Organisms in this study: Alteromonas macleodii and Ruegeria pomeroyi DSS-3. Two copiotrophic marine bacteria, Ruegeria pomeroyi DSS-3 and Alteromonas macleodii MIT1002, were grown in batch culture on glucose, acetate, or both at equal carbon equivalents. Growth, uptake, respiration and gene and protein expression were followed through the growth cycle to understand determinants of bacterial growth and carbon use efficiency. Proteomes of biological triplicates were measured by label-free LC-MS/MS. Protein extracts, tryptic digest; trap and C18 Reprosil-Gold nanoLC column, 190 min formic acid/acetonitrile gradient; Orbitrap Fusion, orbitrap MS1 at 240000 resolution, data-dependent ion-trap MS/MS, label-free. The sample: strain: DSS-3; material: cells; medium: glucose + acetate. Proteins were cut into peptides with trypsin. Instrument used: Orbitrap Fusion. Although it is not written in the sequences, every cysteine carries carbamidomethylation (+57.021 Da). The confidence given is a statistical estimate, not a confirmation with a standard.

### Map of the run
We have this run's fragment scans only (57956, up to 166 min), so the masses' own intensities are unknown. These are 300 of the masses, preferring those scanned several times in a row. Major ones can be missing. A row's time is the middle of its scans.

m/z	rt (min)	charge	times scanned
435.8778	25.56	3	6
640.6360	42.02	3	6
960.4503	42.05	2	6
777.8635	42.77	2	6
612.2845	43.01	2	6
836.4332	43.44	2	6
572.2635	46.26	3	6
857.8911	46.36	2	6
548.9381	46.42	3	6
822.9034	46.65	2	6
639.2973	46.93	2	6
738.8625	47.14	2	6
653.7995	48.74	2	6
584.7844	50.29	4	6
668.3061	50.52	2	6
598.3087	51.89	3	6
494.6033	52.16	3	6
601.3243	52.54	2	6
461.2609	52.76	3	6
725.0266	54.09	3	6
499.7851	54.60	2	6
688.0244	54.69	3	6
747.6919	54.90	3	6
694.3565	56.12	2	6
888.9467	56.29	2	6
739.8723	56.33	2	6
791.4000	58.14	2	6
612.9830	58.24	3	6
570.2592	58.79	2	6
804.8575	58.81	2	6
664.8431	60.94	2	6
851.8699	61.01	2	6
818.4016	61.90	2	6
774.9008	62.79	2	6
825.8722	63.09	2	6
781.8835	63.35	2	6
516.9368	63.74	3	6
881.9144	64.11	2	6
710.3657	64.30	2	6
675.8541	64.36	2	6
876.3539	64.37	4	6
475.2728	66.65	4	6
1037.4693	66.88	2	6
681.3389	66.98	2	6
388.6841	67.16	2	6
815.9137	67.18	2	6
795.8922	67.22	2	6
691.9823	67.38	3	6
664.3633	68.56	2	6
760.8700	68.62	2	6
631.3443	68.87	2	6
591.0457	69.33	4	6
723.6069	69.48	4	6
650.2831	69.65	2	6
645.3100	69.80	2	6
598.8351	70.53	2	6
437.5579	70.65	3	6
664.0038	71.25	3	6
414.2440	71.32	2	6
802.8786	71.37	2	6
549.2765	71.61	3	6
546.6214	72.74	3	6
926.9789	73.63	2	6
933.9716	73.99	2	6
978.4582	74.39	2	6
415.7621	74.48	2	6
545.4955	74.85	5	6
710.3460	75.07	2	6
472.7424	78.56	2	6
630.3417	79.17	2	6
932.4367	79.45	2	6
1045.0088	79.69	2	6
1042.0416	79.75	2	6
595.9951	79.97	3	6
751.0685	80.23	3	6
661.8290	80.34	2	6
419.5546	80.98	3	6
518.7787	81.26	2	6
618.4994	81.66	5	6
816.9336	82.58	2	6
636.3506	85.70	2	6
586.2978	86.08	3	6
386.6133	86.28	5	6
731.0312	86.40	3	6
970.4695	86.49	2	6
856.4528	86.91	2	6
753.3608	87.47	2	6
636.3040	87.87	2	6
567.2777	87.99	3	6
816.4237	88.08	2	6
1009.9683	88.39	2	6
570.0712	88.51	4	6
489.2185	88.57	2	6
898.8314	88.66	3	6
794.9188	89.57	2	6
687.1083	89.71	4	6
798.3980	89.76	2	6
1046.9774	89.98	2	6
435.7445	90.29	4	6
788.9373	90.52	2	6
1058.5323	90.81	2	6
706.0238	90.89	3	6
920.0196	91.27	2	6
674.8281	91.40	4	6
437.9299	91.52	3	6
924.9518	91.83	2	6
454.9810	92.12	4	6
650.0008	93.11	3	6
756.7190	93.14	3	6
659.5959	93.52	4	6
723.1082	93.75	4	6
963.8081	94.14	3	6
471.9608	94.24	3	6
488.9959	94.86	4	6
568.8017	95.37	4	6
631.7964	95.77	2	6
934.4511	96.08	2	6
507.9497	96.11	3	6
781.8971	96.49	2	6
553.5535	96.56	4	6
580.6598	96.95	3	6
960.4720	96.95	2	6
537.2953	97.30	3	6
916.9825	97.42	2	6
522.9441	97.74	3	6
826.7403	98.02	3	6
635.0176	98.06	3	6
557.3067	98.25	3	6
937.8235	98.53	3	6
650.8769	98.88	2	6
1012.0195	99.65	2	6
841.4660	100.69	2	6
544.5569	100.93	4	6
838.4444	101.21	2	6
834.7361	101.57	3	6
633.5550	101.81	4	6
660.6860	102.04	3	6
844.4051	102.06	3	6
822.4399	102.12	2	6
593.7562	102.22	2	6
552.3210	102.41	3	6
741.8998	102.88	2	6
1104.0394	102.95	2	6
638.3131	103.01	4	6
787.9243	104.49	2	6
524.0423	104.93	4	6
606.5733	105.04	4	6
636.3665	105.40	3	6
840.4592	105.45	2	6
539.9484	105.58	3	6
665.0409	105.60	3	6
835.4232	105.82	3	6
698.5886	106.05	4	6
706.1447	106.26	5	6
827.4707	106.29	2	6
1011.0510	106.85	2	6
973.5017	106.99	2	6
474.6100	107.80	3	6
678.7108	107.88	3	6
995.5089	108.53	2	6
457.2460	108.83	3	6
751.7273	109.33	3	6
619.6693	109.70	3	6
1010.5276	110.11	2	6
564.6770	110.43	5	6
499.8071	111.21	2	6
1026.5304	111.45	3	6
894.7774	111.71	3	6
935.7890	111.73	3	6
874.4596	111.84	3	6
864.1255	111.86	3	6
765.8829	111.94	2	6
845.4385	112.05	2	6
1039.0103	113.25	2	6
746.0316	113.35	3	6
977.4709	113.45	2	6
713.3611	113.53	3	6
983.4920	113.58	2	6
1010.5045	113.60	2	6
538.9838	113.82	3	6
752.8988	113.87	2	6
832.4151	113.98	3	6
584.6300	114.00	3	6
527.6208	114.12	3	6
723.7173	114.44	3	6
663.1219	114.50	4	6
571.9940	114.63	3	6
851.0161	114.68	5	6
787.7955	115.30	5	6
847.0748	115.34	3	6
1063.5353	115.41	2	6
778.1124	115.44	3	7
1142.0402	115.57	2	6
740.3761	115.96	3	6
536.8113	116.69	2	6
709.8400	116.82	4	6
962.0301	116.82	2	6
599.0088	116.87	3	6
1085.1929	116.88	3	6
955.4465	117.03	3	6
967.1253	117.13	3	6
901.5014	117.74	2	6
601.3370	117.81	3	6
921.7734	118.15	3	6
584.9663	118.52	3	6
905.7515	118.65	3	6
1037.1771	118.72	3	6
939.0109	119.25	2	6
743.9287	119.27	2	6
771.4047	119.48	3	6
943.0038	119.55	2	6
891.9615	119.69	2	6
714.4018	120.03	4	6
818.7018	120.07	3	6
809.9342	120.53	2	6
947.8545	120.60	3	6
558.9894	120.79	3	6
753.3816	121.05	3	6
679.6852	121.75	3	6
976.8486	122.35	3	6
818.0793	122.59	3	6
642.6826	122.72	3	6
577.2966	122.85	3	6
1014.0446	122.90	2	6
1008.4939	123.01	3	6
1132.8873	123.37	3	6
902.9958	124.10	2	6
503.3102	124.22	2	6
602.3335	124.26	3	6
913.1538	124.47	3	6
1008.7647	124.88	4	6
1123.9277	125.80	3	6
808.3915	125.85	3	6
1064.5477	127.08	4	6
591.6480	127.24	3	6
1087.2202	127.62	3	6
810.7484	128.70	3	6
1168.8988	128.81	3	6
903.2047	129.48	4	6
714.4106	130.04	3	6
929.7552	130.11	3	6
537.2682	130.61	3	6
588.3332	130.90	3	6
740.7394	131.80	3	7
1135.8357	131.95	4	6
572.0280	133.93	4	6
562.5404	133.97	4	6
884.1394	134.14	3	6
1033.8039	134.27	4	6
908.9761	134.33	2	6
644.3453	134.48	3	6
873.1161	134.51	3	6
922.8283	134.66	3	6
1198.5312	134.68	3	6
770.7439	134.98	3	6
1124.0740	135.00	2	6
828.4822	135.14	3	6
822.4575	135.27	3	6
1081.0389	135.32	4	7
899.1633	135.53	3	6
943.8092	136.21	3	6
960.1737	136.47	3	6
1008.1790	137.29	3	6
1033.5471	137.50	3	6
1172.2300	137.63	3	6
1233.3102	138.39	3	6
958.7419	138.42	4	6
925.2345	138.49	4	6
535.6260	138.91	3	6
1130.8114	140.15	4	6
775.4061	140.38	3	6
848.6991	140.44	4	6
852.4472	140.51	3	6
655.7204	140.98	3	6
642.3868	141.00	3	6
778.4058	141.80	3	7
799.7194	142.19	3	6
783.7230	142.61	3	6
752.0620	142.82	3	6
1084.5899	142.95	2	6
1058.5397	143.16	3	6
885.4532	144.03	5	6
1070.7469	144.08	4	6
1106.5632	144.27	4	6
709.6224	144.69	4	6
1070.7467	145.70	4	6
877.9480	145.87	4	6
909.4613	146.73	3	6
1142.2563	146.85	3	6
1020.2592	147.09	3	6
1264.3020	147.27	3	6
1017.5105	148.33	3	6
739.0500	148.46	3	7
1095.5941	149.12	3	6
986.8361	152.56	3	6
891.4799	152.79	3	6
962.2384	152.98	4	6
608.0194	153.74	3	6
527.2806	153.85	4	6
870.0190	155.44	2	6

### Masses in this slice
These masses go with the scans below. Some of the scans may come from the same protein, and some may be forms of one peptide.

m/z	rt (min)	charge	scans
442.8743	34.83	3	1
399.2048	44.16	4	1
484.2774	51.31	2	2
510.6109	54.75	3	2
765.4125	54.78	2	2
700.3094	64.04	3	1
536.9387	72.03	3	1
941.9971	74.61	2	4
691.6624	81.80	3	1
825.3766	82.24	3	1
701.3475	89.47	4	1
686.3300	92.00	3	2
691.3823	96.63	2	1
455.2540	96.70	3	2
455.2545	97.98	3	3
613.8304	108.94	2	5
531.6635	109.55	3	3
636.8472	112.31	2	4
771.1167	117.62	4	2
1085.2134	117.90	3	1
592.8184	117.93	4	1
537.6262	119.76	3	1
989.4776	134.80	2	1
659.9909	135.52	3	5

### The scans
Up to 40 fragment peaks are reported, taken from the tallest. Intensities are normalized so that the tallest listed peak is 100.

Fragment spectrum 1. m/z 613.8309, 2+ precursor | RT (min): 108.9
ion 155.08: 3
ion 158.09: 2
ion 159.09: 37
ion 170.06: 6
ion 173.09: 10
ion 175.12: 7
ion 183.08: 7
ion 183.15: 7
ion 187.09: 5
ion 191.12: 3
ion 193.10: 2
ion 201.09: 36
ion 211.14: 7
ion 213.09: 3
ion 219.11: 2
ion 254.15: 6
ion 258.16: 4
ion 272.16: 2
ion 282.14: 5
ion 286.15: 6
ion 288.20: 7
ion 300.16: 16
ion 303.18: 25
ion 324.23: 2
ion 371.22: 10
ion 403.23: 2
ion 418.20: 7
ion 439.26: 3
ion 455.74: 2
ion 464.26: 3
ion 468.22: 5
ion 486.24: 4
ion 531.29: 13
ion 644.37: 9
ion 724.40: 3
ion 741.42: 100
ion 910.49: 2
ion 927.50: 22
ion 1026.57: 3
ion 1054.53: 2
Peptide: EAVWPLLDAGR
Estimated confidence: secure
Source protein: Alcohol dehydrogenase, zinc-containing (SPO0231, Q5LX27)
Matched peaks: 175.12: y1, 303.18: y3, 418.20: y4, 531.29: y5, 644.37: y6, 741.42: y7, 371.22: y7 2+, 927.50: y8, 464.26: y8 2+, 1026.57: y9, 201.09: b2, 300.16: b3, 486.24: b4, 158.09: y1-NH3, 286.15: y3-NH3, 724.40: y7-NH3, 455.74: y8-NH3 2+, 183.08: b2-H2O, 282.14: b3-H2O, 468.22: b4-H2O, 173.09: a2, 272.16: a3, 183.15: internal-PL-CO, 211.14: internal-PL, 324.23: internal-PLL, 439.26: internal-PLLD, 159.09: imm. W

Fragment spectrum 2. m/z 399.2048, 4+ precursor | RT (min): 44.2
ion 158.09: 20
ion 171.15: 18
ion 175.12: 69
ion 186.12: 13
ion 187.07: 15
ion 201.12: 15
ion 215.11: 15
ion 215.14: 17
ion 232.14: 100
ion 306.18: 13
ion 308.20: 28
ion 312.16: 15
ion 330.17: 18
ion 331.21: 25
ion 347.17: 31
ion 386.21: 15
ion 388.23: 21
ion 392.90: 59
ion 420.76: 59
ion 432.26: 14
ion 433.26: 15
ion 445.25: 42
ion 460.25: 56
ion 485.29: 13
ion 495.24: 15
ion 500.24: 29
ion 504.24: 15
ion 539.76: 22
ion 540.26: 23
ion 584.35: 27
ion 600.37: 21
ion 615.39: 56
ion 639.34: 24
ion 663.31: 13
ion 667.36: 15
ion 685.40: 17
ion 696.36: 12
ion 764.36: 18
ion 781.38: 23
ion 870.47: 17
Peptide: LRDDYTKDAAGGVGR
Estimated confidence: secure
Source protein: Benzoyl-CoA oxygenase, B subunit (boxB, Q5LM63)
Matched peaks: 175.12: y1, 232.14: y2, 331.21: y3, 388.23: y4, 445.25: y5, 500.24: b4, 663.31: b5, 764.36: b6, 504.24: b8 2+, 539.76: b9 2+, 158.09: y1-NH3, 215.11: y2-NH3, 495.24: b8-H2O 2+, 540.26: b9 2+ 13C

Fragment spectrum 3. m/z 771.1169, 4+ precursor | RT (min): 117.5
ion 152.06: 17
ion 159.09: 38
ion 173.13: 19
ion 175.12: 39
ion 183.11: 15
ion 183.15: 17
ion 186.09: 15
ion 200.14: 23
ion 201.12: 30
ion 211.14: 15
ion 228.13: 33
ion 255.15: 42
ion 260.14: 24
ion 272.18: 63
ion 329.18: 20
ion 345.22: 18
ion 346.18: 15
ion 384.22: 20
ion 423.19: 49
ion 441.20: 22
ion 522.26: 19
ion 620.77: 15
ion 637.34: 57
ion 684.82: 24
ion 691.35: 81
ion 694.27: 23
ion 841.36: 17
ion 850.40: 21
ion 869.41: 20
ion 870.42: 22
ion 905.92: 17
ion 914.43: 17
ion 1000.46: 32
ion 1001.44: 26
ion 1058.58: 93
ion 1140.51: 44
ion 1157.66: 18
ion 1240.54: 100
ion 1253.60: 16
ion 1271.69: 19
Peptide: WLPTHADGDFIQSLMKPCYEPGQYAR picked at isotope +1
Estimated confidence: probable
Source protein: Benzoyl-CoA oxygenase, B subunit (boxB, Q5LM63)
Matched peaks: 175.12: y1, 691.35: y6, 346.18: y6 2+, 1240.54: y10, 620.77: y10 2+, 684.82: y11 2+, 850.40: y14 2+, 914.43: y15 2+, 1140.51: b10, 1253.60: b11, 905.92: y15-NH3 2+, 272.18: a2, 173.13: internal-SL-CO, 183.11: internal-SL-H2O, 183.15: internal-LP-CO, 186.09: internal-GQ, 201.12: internal-SL, 211.14: internal-LP, 260.14: internal-MK, 329.18: internal-IQS, 159.09: imm. W

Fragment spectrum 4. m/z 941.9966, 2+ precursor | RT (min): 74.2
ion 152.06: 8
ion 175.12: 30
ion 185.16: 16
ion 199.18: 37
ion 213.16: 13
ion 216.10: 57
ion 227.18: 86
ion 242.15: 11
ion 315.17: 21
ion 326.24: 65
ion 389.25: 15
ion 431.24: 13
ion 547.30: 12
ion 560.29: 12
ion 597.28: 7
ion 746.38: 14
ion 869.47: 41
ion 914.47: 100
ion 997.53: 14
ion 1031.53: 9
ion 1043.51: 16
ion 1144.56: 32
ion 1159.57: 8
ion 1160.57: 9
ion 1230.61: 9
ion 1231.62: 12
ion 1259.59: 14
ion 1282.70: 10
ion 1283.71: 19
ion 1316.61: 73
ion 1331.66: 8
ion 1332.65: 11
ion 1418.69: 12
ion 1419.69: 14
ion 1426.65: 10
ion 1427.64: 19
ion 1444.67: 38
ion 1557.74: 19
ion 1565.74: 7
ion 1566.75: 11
Peptide: LIVIQGDTEPASVEQQR
Estimated confidence: secure
Source protein: Benzoyl-CoA oxygenase, B subunit (boxB, Q5LM63)
Matched peaks: 175.12: y1, 431.24: y3, 746.38: y6, 914.47: y8, 1043.51: y9, 1144.56: y10, 1259.59: y11, 1316.61: y12, 1444.67: y13, 1557.74: y14, 227.18: b2, 326.24: b3, 1426.65: y13-H2O, 1427.64: y13-NH3, 199.18: a2, 185.16: internal-IV-CO, 213.16: internal-IV, 242.15: internal-IQ
Likely co-fragmented peptide: SQVFSTAEDNQNAVTIR, charge 2, m/z 940.46; its peaks: 216.10: b2, 315.17: b3, 389.25: y3, 1159.57: y10, 1230.61: y11, 1418.69: y13, 1565.74: y14

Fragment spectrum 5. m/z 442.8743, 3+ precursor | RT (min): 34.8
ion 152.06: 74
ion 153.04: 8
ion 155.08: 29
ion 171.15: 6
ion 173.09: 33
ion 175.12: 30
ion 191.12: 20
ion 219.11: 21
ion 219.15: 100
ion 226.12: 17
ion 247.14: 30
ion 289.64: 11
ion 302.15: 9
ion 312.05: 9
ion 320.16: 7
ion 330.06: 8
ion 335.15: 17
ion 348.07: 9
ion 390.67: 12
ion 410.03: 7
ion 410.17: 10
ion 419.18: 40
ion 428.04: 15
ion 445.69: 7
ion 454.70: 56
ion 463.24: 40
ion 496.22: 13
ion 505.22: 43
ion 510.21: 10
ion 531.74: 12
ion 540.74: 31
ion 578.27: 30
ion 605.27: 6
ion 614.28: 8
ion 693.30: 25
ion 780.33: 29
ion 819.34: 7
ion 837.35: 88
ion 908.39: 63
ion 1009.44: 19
Peptide: VFATAGSDDKCR
Estimated confidence: secure
Source protein: Alcohol dehydrogenase, zinc-containing (SPO0231, Q5LX27)
Matched peaks: 175.12: y1, 335.15: y2, 463.24: y3, 578.27: y4, 289.64: y4 2+, 693.30: y5, 780.33: y6, 390.67: y6 2+, 837.35: y7, 419.18: y7 2+, 908.39: y8, 454.70: y8 2+, 1009.44: y9, 505.22: y9 2+, 540.74: y10 2+, 614.28: y11 2+, 247.14: b2, 819.34: y7-H2O, 410.17: y7-H2O 2+, 445.69: y8-H2O 2+, 496.22: y9-H2O 2+, 531.74: y10-H2O 2+, 605.27: y11-H2O 2+, 219.15: a2, 155.08: internal-AT-H2O, 173.09: internal-AT, 302.15: internal-FAT-H2O, 320.16: internal-FAT

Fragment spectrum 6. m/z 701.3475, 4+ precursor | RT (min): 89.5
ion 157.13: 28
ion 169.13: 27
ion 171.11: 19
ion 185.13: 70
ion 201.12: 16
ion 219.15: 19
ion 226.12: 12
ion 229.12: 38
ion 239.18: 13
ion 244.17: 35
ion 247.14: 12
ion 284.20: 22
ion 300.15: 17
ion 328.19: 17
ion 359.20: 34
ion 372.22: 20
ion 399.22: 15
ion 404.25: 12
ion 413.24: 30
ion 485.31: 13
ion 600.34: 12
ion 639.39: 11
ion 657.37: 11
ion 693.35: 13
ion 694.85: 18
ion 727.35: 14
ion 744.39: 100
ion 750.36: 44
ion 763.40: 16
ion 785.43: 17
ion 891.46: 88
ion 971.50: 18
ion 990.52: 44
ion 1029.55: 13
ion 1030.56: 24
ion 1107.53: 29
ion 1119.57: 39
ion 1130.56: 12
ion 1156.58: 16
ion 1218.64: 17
Peptide: IGVFADKHFDPSGQPVSGAEYDAGLPK
Estimated confidence: probable
Source protein: Benzoyl-CoA oxygenase, B subunit (boxB, Q5LM63)
Matched peaks: 244.17: y2, 485.31: y5, 600.34: y6, 763.40: y7, 1107.53: y11, 171.11: b2, 1130.56: b10, 750.36: b14 2+

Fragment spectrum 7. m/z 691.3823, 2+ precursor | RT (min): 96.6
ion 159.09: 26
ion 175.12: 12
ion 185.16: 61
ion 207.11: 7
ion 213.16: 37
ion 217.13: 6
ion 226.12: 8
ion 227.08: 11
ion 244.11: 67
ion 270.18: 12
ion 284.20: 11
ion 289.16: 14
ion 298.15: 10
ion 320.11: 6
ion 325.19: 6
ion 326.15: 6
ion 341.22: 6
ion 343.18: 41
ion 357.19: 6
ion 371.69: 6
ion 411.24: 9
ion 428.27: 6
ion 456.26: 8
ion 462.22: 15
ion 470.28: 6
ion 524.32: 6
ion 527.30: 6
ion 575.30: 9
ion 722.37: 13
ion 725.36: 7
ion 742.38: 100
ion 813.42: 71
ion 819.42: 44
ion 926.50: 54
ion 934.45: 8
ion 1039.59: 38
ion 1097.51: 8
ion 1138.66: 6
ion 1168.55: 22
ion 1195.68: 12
Peptide: WGVLLAPQVENR
Estimated confidence: secure
Source protein: Benzoyl-CoA oxygenase, B subunit (boxB, Q5LM63)
Matched peaks: 175.12: y1, 289.16: y2, 742.38: y6, 371.69: y6 2+, 813.42: y7, 926.50: y8, 1039.59: y9, 1138.66: y10, 1195.68: y11, 244.11: b2, 343.18: b3, 456.26: b4, 725.36: y6-NH3, 226.12: internal-PQ, 270.18: internal-GVL, 325.19: internal-PQV, 159.09: imm. W
Likely co-fragmented peptide: VIAYDPFLGEEK, charge 2, m/z 690.85; its peaks: 213.16: b2, 284.20: b3, 462.22: y4, 575.30: y5, 722.37: y6, 819.42: y7, 934.45: y8, 1097.51: y9, 1168.55: y10

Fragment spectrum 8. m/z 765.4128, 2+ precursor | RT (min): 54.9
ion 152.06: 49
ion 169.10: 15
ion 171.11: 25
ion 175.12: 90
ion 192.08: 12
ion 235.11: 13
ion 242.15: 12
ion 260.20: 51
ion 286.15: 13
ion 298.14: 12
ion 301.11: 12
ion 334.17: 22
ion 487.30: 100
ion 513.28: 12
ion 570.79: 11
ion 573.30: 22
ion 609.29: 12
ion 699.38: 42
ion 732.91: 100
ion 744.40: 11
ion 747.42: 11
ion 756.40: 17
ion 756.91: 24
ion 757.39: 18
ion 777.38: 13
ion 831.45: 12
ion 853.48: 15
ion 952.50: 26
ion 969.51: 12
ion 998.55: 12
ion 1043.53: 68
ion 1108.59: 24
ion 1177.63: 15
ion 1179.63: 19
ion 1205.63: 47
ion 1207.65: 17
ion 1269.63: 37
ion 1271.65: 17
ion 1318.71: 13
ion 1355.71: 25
Peptide: VAYAGVNRPDALQR
Estimated confidence: probable
Source protein: Alcohol dehydrogenase, zinc-containing (SPO0231, Q5LX27)
Matched peaks: 175.12: y1, 487.30: y4, 699.38: y6, 969.51: y8, 171.11: b2, 334.17: b3, 831.45: b8, 1043.53: b10, 1355.71: b13, 286.15: y2-NH3, 952.50: y8-NH3, 1108.59: y10-NH3, 1179.63: y11-NH3, 756.40: p-H2O 2+, 235.11: internal-AY, 242.15: internal-LQ, 756.91: p-H2O 2+ 13C

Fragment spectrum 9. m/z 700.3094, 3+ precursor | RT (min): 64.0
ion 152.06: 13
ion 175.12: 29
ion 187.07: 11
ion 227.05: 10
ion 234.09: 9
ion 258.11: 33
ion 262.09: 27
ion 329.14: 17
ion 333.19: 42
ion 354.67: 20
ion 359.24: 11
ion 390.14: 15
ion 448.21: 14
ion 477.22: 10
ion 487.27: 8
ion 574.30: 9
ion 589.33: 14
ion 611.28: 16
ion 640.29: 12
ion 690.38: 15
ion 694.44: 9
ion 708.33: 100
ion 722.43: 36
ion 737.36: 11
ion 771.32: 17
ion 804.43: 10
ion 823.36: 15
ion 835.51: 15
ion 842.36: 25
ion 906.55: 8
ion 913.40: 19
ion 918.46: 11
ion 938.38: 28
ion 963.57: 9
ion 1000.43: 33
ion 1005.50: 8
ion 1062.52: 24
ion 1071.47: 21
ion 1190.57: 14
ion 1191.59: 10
Peptide: TCQVMKENGIDDPYDTGR
Estimated confidence: secure
Source protein: Benzoyl-CoA oxygenase, B subunit (boxB, Q5LM63)
Matched peaks: 175.12: y1, 333.19: y3, 448.21: y4, 611.28: y5, 708.33: y6, 354.67: y6 2+, 823.36: y7, 938.38: y8, 262.09: b2, 390.14: b3, 234.09: a2, 487.27: internal-QVMK

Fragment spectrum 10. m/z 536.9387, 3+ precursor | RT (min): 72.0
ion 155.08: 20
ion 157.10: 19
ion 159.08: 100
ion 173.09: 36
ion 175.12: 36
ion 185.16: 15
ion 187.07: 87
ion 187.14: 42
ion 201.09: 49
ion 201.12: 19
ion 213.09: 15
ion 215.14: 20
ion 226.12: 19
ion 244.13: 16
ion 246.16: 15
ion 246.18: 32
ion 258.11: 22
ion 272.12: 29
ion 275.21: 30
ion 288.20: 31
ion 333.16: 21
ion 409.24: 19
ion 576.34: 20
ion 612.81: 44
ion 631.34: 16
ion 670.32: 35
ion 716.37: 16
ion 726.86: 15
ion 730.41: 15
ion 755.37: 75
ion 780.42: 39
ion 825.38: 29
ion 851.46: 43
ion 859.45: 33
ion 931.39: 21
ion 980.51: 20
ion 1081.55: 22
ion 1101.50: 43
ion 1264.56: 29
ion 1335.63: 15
Peptide: VGIDNRPGDFEYVK
Estimated confidence: probable
Source protein: Benzoyl-CoA oxygenase, B subunit (boxB, Q5LM63)
Matched peaks: 246.18: y2, 409.24: y3, 612.81: y10 2+, 670.32: y11 2+, 726.86: y12 2+, 755.37: y13 2+, 157.10: b2
Likely co-fragmented peptide: DAAEAATEAGFSVDKK, charge 3, m/z 537.26; its peaks: 187.07: b2, 258.11: b3, 275.21: y2, 576.34: y5, 780.42: y7, 851.46: y8, 980.51: y9, 1081.55: y10

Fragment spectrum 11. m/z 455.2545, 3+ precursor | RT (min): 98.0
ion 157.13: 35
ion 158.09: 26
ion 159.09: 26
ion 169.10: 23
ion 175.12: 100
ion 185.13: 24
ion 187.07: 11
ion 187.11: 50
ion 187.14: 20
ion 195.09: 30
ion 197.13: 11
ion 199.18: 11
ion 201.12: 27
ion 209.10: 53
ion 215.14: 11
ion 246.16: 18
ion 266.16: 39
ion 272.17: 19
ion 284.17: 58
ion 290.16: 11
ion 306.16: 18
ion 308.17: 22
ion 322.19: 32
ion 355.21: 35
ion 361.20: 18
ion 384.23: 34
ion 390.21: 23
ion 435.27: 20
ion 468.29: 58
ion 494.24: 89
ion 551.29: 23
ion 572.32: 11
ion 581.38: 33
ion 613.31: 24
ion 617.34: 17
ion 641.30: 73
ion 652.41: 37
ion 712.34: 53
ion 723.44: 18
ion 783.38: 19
Peptide: HGLEGFAALLAHK
Estimated confidence: secure
Source protein: NAD(P) transhydrogenase subunit beta (pntB, Q5LPM9)
Matched peaks: 284.17: y2, 355.21: y3, 468.29: y4, 581.38: y5, 652.41: y6, 195.09: b2, 308.17: b3, 494.24: b5, 641.30: b6, 712.34: b7, 783.38: b8, 266.16: y2-H2O, 290.16: b3-H2O, 613.31: a6, 157.13: internal-AL-CO, 185.13: internal-AL, 187.07: internal-EG, 209.10: internal-AH, 322.19: internal-LAH, 435.27: internal-LLAH

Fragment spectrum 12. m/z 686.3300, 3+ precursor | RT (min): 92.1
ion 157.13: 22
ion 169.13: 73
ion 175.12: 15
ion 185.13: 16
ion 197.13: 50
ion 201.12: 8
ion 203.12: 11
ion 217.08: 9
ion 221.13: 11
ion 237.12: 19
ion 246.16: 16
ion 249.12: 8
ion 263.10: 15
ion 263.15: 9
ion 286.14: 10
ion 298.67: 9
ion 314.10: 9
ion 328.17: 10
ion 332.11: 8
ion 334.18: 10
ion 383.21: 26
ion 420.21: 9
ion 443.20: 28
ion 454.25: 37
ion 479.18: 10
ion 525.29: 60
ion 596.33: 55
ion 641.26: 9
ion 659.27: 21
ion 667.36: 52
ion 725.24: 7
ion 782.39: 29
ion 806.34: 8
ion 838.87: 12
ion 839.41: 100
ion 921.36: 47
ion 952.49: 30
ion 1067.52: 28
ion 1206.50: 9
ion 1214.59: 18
Peptide: IAPVMDSEFDLGDAAAAHAR
Estimated confidence: secure
Source protein: Alcohol dehydrogenase, zinc-containing (SPO0231, Q5LX27)
Matched peaks: 175.12: y1, 246.16: y2, 383.21: y3, 454.25: y4, 525.29: y5, 263.15: y5 2+, 596.33: y6, 298.67: y6 2+, 667.36: y7, 334.18: y7 2+, 782.39: y8, 839.41: y9, 420.21: y9 2+, 952.49: y10, 1067.52: y11, 1214.59: y12, 838.87: y16 2+, 185.13: b2, 157.13: a2, 169.13: internal-PV-CO, 197.13: internal-PV, 217.08: internal-SE, 263.10: internal-FD, 286.14: internal-DLG, 314.10: internal-DSE-H2O, 328.17: internal-PVM, 332.11: internal-DSE, 443.20: internal-PVMD, 479.18: internal-DSEF, 659.27: internal-PVMDSE

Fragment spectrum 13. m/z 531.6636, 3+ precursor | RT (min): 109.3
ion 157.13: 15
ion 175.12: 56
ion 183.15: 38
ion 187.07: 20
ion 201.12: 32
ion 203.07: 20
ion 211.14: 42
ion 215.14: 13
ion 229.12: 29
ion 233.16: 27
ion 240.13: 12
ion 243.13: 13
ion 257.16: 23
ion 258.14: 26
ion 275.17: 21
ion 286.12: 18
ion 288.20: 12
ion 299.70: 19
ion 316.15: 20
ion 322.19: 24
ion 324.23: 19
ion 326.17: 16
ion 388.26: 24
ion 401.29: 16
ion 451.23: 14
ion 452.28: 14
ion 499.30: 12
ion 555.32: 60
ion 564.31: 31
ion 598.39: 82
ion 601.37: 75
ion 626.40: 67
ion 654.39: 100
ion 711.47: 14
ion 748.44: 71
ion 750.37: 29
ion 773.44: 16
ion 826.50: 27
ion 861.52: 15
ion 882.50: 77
Peptide: IRDLGVIDLPLIQK
Estimated confidence: secure
Source protein: Benzoyl-CoA oxygenase, B subunit (boxB, Q5LM63)
Matched peaks: 275.17: y2, 388.26: y3, 598.39: y5, 299.70: y5 2+, 711.47: y6, 826.50: y7, 555.32: b5, 654.39: b6, 882.50: b8, 257.16: y2-H2O, 258.14: y2-NH3, 626.40: a6, 324.23: internal-LPL, 326.17: internal-DLP, 452.28: internal-PLIQ

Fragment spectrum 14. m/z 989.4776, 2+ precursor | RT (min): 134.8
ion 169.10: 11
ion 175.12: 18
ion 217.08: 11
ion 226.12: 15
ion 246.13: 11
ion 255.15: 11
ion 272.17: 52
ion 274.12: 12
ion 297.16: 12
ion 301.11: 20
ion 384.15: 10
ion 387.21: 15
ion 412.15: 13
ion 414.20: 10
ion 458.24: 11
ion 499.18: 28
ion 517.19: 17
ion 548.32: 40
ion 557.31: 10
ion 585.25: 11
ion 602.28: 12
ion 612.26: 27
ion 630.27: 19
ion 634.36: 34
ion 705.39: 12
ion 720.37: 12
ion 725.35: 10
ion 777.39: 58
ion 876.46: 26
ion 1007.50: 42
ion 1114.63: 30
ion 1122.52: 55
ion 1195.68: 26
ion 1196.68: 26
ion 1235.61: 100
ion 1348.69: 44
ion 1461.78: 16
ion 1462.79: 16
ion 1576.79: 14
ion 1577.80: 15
Peptide: SEGGADLILDMVGGDYIPR
Estimated confidence: probable
Source protein: Alcohol dehydrogenase, zinc-containing (SPO0231, Q5LX27)
Matched peaks: 175.12: y1, 272.17: y2, 548.32: y4, 720.37: y6, 777.39: y7, 876.46: y8, 1007.50: y9, 1122.52: y10, 1235.61: y11, 1348.69: y12, 1461.78: y13, 1576.79: y14, 217.08: b2, 517.19: b6, 630.27: b7, 255.15: y2-NH3, 384.15: b5-H2O, 499.18: b6-H2O, 612.26: b7-H2O, 725.35: b8-H2O, 602.28: a7, 301.11: internal-GGAD, 1462.79: y13 13C, 1577.80: y14 13C

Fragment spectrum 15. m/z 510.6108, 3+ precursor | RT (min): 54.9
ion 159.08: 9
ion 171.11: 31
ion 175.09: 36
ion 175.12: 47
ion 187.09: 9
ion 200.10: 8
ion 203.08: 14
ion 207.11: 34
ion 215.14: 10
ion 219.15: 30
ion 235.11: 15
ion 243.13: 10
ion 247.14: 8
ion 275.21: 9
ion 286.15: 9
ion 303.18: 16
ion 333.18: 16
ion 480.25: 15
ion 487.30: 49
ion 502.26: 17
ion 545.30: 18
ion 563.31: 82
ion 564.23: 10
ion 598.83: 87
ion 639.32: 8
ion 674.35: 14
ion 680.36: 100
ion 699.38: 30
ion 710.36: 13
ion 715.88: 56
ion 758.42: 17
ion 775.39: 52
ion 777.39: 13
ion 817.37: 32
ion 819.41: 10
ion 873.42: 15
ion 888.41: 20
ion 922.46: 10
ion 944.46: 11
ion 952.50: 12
The same neutral mass as scan 8, in a different charge state and at about the same time. The peaks in common include that scan's b2, y1, y4 and y6.
Peptide: VAYAGVNRPDALQR
Estimated confidence: secure
Source protein: Alcohol dehydrogenase, zinc-containing (SPO0231, Q5LX27)
Matched peaks: 175.12: y1, 303.18: y2, 487.30: y4, 699.38: y6, 563.31: y10 2+, 598.83: y11 2+, 680.36: y12 2+, 715.88: y13 2+, 171.11: b2, 286.15: y2-NH3, 952.50: y8-NH3

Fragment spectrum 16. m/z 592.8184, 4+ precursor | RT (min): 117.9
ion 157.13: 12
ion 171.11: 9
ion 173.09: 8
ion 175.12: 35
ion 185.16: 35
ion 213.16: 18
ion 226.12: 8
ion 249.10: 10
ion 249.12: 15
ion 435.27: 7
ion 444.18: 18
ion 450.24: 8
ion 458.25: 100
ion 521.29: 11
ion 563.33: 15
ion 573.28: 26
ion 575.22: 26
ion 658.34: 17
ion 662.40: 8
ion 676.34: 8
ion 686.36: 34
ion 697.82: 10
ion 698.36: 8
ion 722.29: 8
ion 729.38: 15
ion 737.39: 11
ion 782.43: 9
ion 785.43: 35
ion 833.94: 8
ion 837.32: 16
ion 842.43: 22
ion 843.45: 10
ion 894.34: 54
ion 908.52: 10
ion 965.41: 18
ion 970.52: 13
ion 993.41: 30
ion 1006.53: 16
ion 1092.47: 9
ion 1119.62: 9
Peptide: FLVHGGSSGIGTTAIQLAHAFGAR
Estimated confidence: probable
Source protein: Alcohol dehydrogenase, zinc-containing (SPO0231, Q5LX27)
Matched peaks: 175.12: y1, 450.24: y4, 521.29: y5, 658.34: y6, 729.38: y7, 970.52: y9, 698.36: b7
Likely co-fragmented peptide: RGDDMFDGVVLDPWR, charge 3, m/z 593.28; its peaks: 444.18: b4, 458.25: y3, 573.28: y4, 575.22: b5, 686.36: y5, 722.29: b6, 785.43: y6, 837.32: b7, 894.34: b8, 993.41: b9, 1092.47: b10

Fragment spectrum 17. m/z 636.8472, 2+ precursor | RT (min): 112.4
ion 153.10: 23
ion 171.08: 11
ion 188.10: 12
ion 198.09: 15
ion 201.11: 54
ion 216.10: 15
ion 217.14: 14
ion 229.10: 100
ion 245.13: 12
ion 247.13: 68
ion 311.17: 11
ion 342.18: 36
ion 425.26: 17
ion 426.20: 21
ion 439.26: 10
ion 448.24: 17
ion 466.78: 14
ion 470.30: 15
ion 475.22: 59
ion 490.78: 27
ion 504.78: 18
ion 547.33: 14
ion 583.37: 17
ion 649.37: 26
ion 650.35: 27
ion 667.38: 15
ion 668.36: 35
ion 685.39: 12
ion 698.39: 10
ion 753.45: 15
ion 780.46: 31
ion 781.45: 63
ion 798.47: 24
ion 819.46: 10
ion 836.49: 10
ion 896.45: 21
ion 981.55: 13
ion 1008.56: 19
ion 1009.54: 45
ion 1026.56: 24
Peptide: QSLDKLLPMID
Estimated confidence: probable
Source protein: NAD(P) transhydrogenase subunit beta (pntB, Q5LPM9)
Matched peaks: 247.13: y2, 475.22: y4, 216.10: b2, 685.39: b6, 798.47: b7, 1026.56: b9, 198.09: b2-H2O, 311.17: b3-H2O, 426.20: b4-H2O, 667.38: b6-H2O, 668.36: b6-NH3, 780.46: b7-H2O, 781.45: b7-NH3, 439.26: b8-H2O 2+, 1008.56: b9-H2O, 1009.54: b9-NH3, 504.78: b9-H2O 2+, 188.10: a2, 201.11: internal-PM-CO, 217.14: internal-MI-CO, 229.10: internal-PM, 245.13: internal-MI, 342.18: internal-LPM, 470.30: internal-LDKL

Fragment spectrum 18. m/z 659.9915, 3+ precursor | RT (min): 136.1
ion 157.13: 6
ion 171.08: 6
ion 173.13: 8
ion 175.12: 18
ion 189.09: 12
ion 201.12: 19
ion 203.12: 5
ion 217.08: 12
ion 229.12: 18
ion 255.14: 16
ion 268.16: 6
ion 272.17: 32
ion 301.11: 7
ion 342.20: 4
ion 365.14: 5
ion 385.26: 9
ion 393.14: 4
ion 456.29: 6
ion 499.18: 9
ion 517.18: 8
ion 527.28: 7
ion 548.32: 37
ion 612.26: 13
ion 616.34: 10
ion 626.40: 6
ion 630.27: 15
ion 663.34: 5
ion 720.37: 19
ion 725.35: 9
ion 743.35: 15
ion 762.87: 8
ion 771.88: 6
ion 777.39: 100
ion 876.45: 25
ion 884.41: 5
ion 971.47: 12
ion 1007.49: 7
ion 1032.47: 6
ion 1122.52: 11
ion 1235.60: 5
Same neutral mass as scan 14, at another charge. Recurring here: scan 14's y2, y4, y6, y7, y8, y9, y10 and y11.
Peptide: SEGGADLILDMVGGDYIPR
Estimated confidence: secure
Source protein: Alcohol dehydrogenase, zinc-containing (SPO0231, Q5LX27)
Matched peaks: 175.12: y1, 272.17: y2, 385.26: y3, 548.32: y4, 663.34: y5, 720.37: y6, 777.39: y7, 876.45: y8, 1007.49: y9, 1122.52: y10, 1235.60: y11, 217.08: b2, 517.18: b6, 630.27: b7, 743.35: b8, 971.47: b10, 255.14: y2-NH3, 499.18: b6-H2O, 612.26: b7-H2O, 725.35: b8-H2O, 189.09: a2, 201.12: internal-DL-CO, 229.12: internal-DL, 301.11: internal-GGAD, 342.20: internal-DLI, 393.14: internal-GGDY

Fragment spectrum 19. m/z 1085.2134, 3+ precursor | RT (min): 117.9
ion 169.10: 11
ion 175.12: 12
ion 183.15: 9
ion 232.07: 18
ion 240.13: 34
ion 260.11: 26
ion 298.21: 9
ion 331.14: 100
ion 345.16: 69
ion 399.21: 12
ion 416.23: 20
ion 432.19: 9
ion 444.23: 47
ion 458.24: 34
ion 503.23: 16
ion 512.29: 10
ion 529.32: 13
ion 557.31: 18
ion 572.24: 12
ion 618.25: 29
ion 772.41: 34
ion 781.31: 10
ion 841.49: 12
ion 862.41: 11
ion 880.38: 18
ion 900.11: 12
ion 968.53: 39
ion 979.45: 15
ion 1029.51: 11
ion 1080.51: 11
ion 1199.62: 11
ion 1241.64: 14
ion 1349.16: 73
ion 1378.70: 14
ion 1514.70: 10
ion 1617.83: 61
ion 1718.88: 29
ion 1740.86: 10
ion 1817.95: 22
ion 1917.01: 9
Peptide: VCALLPGGGYADYVVTPAAHCLPVPQGMALR
Estimated confidence: probable
Source protein: Alcohol dehydrogenase, zinc-containing (SPO0231, Q5LX27)
Matched peaks: 175.12: y1, 772.41: y7, 968.53: y9, 1241.64: y11, 1378.70: y12, 1617.83: y15, 1718.88: y16, 1817.95: y17, 1917.01: y18, 1349.16: y26 2+, 260.11: b2, 331.14: b3, 444.23: b4, 557.31: b5, 416.23: a4, 529.32: a5, 169.10: internal-PA, 232.07: internal-CA, 240.13: internal-PAA, 298.21: internal-ALL, 345.16: internal-CAL, 432.19: internal-PGGGY, 458.24: internal-CALL, 503.23: internal-PGGGYA
Likely co-fragmented peptide: AHGNGPASAVGPEPEAAPIEAMGLGWLSTHGSGK, charge 3, m/z 1085.19; its peaks: 862.41: b10, 1029.51: y10, 1199.62: y12, 1740.86: y17

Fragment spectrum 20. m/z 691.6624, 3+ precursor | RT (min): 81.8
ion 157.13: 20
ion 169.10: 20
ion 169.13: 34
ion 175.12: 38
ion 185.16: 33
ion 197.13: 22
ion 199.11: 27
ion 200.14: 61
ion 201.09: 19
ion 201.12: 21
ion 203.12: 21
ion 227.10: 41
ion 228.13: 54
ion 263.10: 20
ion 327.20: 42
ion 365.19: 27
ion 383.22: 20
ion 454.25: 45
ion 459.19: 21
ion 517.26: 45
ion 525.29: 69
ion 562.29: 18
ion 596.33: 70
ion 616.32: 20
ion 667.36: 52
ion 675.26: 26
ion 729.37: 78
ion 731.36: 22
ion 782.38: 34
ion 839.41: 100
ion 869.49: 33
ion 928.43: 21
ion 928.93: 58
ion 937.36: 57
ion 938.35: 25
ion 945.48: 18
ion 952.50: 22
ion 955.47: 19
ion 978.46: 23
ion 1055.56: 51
Relative to scan 12, the neutral mass is about 16.00 Da heavier. Recurring here: that scan's y1, y4, y5, y6, y7, y8, y9 and y10.
Peptide: IAPVM(ox)DSEFDLGDAAAAHAR
Estimated confidence: probable
Source protein: Alcohol dehydrogenase, zinc-containing (SPO0231, Q5LX27)
Matched peaks: 175.12: y1, 454.25: y4, 525.29: y5, 596.33: y6, 667.36: y7, 782.38: y8, 839.41: y9, 952.50: y10, 157.13: a2, 459.19: internal-PVM(ox)D

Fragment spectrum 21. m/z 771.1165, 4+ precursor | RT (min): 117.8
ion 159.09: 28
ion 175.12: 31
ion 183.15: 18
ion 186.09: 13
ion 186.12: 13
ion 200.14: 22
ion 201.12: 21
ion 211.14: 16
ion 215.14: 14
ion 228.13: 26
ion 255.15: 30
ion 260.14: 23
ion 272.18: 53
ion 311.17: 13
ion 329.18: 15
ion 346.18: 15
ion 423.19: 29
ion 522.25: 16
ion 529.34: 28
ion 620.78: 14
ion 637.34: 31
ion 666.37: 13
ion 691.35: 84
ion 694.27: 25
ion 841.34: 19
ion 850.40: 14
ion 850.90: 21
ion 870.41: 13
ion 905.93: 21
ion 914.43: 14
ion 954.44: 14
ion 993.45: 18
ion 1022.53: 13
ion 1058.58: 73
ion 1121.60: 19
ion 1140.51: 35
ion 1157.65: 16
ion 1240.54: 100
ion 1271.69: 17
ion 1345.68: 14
Peptide: WLPTHADGDFIQSLMKPCYEPGQYAR picked at isotope +1
Estimated confidence: probable
Source protein: Benzoyl-CoA oxygenase, B subunit (boxB, Q5LM63)
Matched peaks: 175.12: y1, 691.35: y6, 346.18: y6 2+, 1240.54: y10, 620.78: y10 2+, 850.40: y14 2+, 914.43: y15 2+, 993.45: b9, 1140.51: b10, 905.93: y15-NH3 2+, 272.18: a2, 183.15: internal-LP-CO, 186.09: internal-GQ, 201.12: internal-SL, 211.14: internal-LP, 260.14: internal-MK, 311.17: internal-IQS-H2O, 329.18: internal-IQS, 159.09: imm. W, 850.90: y14 2+ 13C

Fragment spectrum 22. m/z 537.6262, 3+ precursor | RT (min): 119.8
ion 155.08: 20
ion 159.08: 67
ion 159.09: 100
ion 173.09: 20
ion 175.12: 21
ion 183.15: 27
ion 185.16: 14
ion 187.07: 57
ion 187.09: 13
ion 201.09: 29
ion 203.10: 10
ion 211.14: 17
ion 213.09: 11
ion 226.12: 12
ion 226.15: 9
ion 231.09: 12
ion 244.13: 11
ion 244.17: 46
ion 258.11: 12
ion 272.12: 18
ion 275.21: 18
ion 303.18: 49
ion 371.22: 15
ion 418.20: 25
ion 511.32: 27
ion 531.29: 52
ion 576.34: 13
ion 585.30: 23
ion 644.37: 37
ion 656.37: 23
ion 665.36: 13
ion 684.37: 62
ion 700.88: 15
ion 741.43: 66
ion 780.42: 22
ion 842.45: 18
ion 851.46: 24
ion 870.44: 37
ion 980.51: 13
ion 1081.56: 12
Relative to scan 1, this peptide measures about 384.21 Da heavier. Recurring here: that scan's y1, y3, y4, y5, y6, y7 and y7 2+. Shifted by that mass: that scan's b2 to 585.30 (b5 here), b3 to 684.37 (b6 here), b4 to 870.44 (b7 here).
Peptide: DLREAVWPLLDAGR
Estimated confidence: secure
Source protein: Alcohol dehydrogenase, zinc-containing (SPO0231, Q5LX27)
Matched peaks: 175.12: y1, 303.18: y3, 418.20: y4, 531.29: y5, 644.37: y6, 741.43: y7, 371.22: y7 2+, 585.30: b5, 684.37: b6, 870.44: b7, 656.37: a6, 842.45: a7, 173.09: internal-EA-CO, 183.15: internal-PL-CO, 201.09: internal-EA, 211.14: internal-PL, 159.09: imm. W
Likely co-fragmented peptide: DAAEAATEAGFSVDKK, charge 3, m/z 537.26; its peaks: 187.07: b2, 258.11: b3, 275.21: y2, 576.34: y5, 780.42: y7, 851.46: y8, 980.51: y9, 1081.56: y10

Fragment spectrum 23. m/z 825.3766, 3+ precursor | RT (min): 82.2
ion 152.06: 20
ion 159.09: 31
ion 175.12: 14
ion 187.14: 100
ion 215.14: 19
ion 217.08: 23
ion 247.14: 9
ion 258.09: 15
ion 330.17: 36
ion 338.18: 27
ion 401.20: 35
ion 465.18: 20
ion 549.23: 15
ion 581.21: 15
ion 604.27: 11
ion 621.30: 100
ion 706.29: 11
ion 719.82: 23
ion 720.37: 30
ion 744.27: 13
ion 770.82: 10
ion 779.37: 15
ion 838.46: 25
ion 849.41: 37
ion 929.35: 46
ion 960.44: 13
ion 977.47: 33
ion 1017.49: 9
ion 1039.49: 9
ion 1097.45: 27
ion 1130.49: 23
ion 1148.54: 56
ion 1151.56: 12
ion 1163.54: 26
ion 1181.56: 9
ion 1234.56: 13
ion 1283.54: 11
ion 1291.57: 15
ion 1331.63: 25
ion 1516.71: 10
Peptide: TIPCGEHYGQPAWQEVPGEYR
Estimated confidence: secure
Source protein: Benzoyl-CoA oxygenase, B subunit (boxB, Q5LM63)
Matched peaks: 175.12: y1, 338.18: y2, 621.30: y5, 720.37: y6, 849.41: y7, 977.47: y8, 1163.54: y9, 1331.63: y11, 1516.71: y13, 1130.49: y19 2+, 215.14: b2, 604.27: y5-NH3, 960.44: y8-NH3, 187.14: a2, 258.09: internal-PC, 581.21: internal-PCGEH, 744.27: internal-PCGEHY, 159.09: imm. W
Likely co-fragmented peptide: SELAVPGSQPQMFEK, charge 2, m/z 824.41; its peaks: 217.08: b2, 330.17: b3, 401.20: b4, 779.37: y6, 1148.54: y10

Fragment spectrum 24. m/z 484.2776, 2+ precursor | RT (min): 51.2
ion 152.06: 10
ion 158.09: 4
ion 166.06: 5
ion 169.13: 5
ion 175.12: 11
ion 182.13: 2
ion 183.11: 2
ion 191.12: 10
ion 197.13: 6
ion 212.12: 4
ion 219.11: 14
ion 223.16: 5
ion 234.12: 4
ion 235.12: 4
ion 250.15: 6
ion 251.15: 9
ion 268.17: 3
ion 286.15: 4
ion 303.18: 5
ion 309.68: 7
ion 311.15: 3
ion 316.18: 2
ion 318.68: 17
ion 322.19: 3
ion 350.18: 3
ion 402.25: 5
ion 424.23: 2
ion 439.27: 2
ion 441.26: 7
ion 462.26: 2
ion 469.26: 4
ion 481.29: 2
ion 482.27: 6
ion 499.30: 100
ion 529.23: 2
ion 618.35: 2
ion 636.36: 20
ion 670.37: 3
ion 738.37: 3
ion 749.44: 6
Peptide: FAIHPVAGR
Estimated confidence: secure
Source protein: NAD(P) transhydrogenase subunit beta (pntB, Q5LPM9)
Matched peaks: 175.12: y1, 303.18: y3, 402.25: y4, 499.30: y5, 250.15: y5 2+, 636.36: y6, 318.68: y6 2+, 749.44: y7, 219.11: b2, 469.26: b4, 158.09: y1-NH3, 286.15: y3-NH3, 482.27: y5-NH3, 191.12: a2, 441.26: a4, 169.13: internal-PV-CO, 197.13: internal-PV, 223.16: internal-IH-CO, 235.12: internal-HP, 251.15: internal-IH, 268.17: internal-PVA, 322.19: internal-AIH

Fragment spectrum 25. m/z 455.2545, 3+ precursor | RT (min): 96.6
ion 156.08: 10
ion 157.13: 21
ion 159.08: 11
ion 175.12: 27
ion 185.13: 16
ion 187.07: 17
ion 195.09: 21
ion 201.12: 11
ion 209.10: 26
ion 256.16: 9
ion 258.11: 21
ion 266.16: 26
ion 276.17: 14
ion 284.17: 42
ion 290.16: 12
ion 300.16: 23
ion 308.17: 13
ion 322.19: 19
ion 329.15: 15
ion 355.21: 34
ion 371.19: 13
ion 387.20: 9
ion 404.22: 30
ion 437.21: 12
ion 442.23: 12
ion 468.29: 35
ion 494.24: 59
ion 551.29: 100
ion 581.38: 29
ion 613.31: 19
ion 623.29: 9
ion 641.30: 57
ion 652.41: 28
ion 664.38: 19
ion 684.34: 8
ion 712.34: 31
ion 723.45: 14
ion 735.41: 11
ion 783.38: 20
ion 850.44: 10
Same precursor as scan 11. Shared peaks include scan 11's b6, b7, b8, y2, y3, y4, y5 and y6.
Peptide: HGLEGFAALLAHK
Estimated confidence: secure
Source protein: NAD(P) transhydrogenase subunit beta (pntB, Q5LPM9)
Matched peaks: 284.17: y2, 355.21: y3, 468.29: y4, 581.38: y5, 652.41: y6, 723.45: y7, 195.09: b2, 308.17: b3, 437.21: b4, 494.24: b5, 641.30: b6, 712.34: b7, 783.38: b8, 266.16: y2-H2O, 290.16: b3-H2O, 623.29: b6-H2O, 613.31: a6, 684.34: a7, 157.13: internal-AL-CO, 185.13: internal-AL, 209.10: internal-AH, 256.16: internal-AAL, 322.19: internal-LAH
Likely co-fragmented peptide: ADLAAADAIFQTR, charge 3, m/z 454.91; its peaks: 175.12: y1, 187.07: b2, 276.17: y2, 300.16: b3, 371.19: b4, 404.22: y3, 442.23: b5, 551.29: y4, 664.38: y5, 735.41: y6, 850.44: y7

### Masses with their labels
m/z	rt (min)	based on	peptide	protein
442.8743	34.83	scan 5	VFATAGSDDKCR	Alcohol dehydrogenase, zinc-containing (Q5LX27)
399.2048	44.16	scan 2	LRDDYTKDAAGGVGR	boxB
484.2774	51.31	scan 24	FAIHPVAGR	pntB
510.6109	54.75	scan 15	VAYAGVNRPDALQR	Alcohol dehydrogenase, zinc-containing (Q5LX27)
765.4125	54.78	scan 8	VAYAGVNRPDALQR	Alcohol dehydrogenase, zinc-containing (Q5LX27)
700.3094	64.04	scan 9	TCQVMKENGIDDPYDTGR	boxB
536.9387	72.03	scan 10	VGIDNRPGDFEYVK	boxB
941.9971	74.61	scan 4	LIVIQGDTEPASVEQQR	boxB
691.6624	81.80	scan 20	IAPVM(ox)DSEFDLGDAAAAHAR	Alcohol dehydrogenase, zinc-containing (Q5LX27)
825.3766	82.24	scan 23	TIPCGEHYGQPAWQEVPGEYR	boxB
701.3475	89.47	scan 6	IGVFADKHFDPSGQPVSGAEYDAGLPK	boxB
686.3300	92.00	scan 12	IAPVMDSEFDLGDAAAAHAR	Alcohol dehydrogenase, zinc-containing (Q5LX27)
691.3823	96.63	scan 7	WGVLLAPQVENR	boxB
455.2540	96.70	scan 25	HGLEGFAALLAHK	pntB
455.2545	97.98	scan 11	HGLEGFAALLAHK	pntB
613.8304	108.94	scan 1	EAVWPLLDAGR	Alcohol dehydrogenase, zinc-containing (Q5LX27)
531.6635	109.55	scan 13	IRDLGVIDLPLIQK	boxB
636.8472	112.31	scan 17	QSLDKLLPMID	pntB
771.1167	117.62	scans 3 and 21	WLPTHADGDFIQSLMKPCYEPGQYAR picked at isotope +1	boxB
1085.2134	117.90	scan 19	VCALLPGGGYADYVVTPAAHCLPVPQGMALR	Alcohol dehydrogenase, zinc-containing (Q5LX27)
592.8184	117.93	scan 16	FLVHGGSSGIGTTAIQLAHAFGAR	Alcohol dehydrogenase, zinc-containing (Q5LX27)
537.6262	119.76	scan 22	DLREAVWPLLDAGR	Alcohol dehydrogenase, zinc-containing (Q5LX27)
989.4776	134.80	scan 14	SEGGADLILDMVGGDYIPR	Alcohol dehydrogenase, zinc-containing (Q5LX27)
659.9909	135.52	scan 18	SEGGADLILDMVGGDYIPR	Alcohol dehydrogenase, zinc-containing (Q5LX27)

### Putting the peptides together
- Scans 1, 5, 8, 12, 14, 15, 16, 18, 19, 20 and 22: 8 peptides of Alcohol dehydrogenase, zinc-containing (SPO0231, Q5LX27). These scans cover residues 38-51, 89-119, 147-182, 206-224 and 279-312 of its 327 residues.
- Scans 2, 3, 4, 6, 7, 9, 10, 13, 21 and 23: 9 peptides of Benzoyl-CoA oxygenase, B subunit (boxB, Q5LM63). These scans cover residues 79-111, 117-133, 263-294, 368-382, 407-459 and 466-479 of its 483 residues.
- Scans 11, 17, 24 and 25: 3 peptides of NAD(P) transhydrogenase subunit beta (pntB, Q5LPM9). These scans cover residues 121-133, 356-364 and 467-477 of its 477 residues.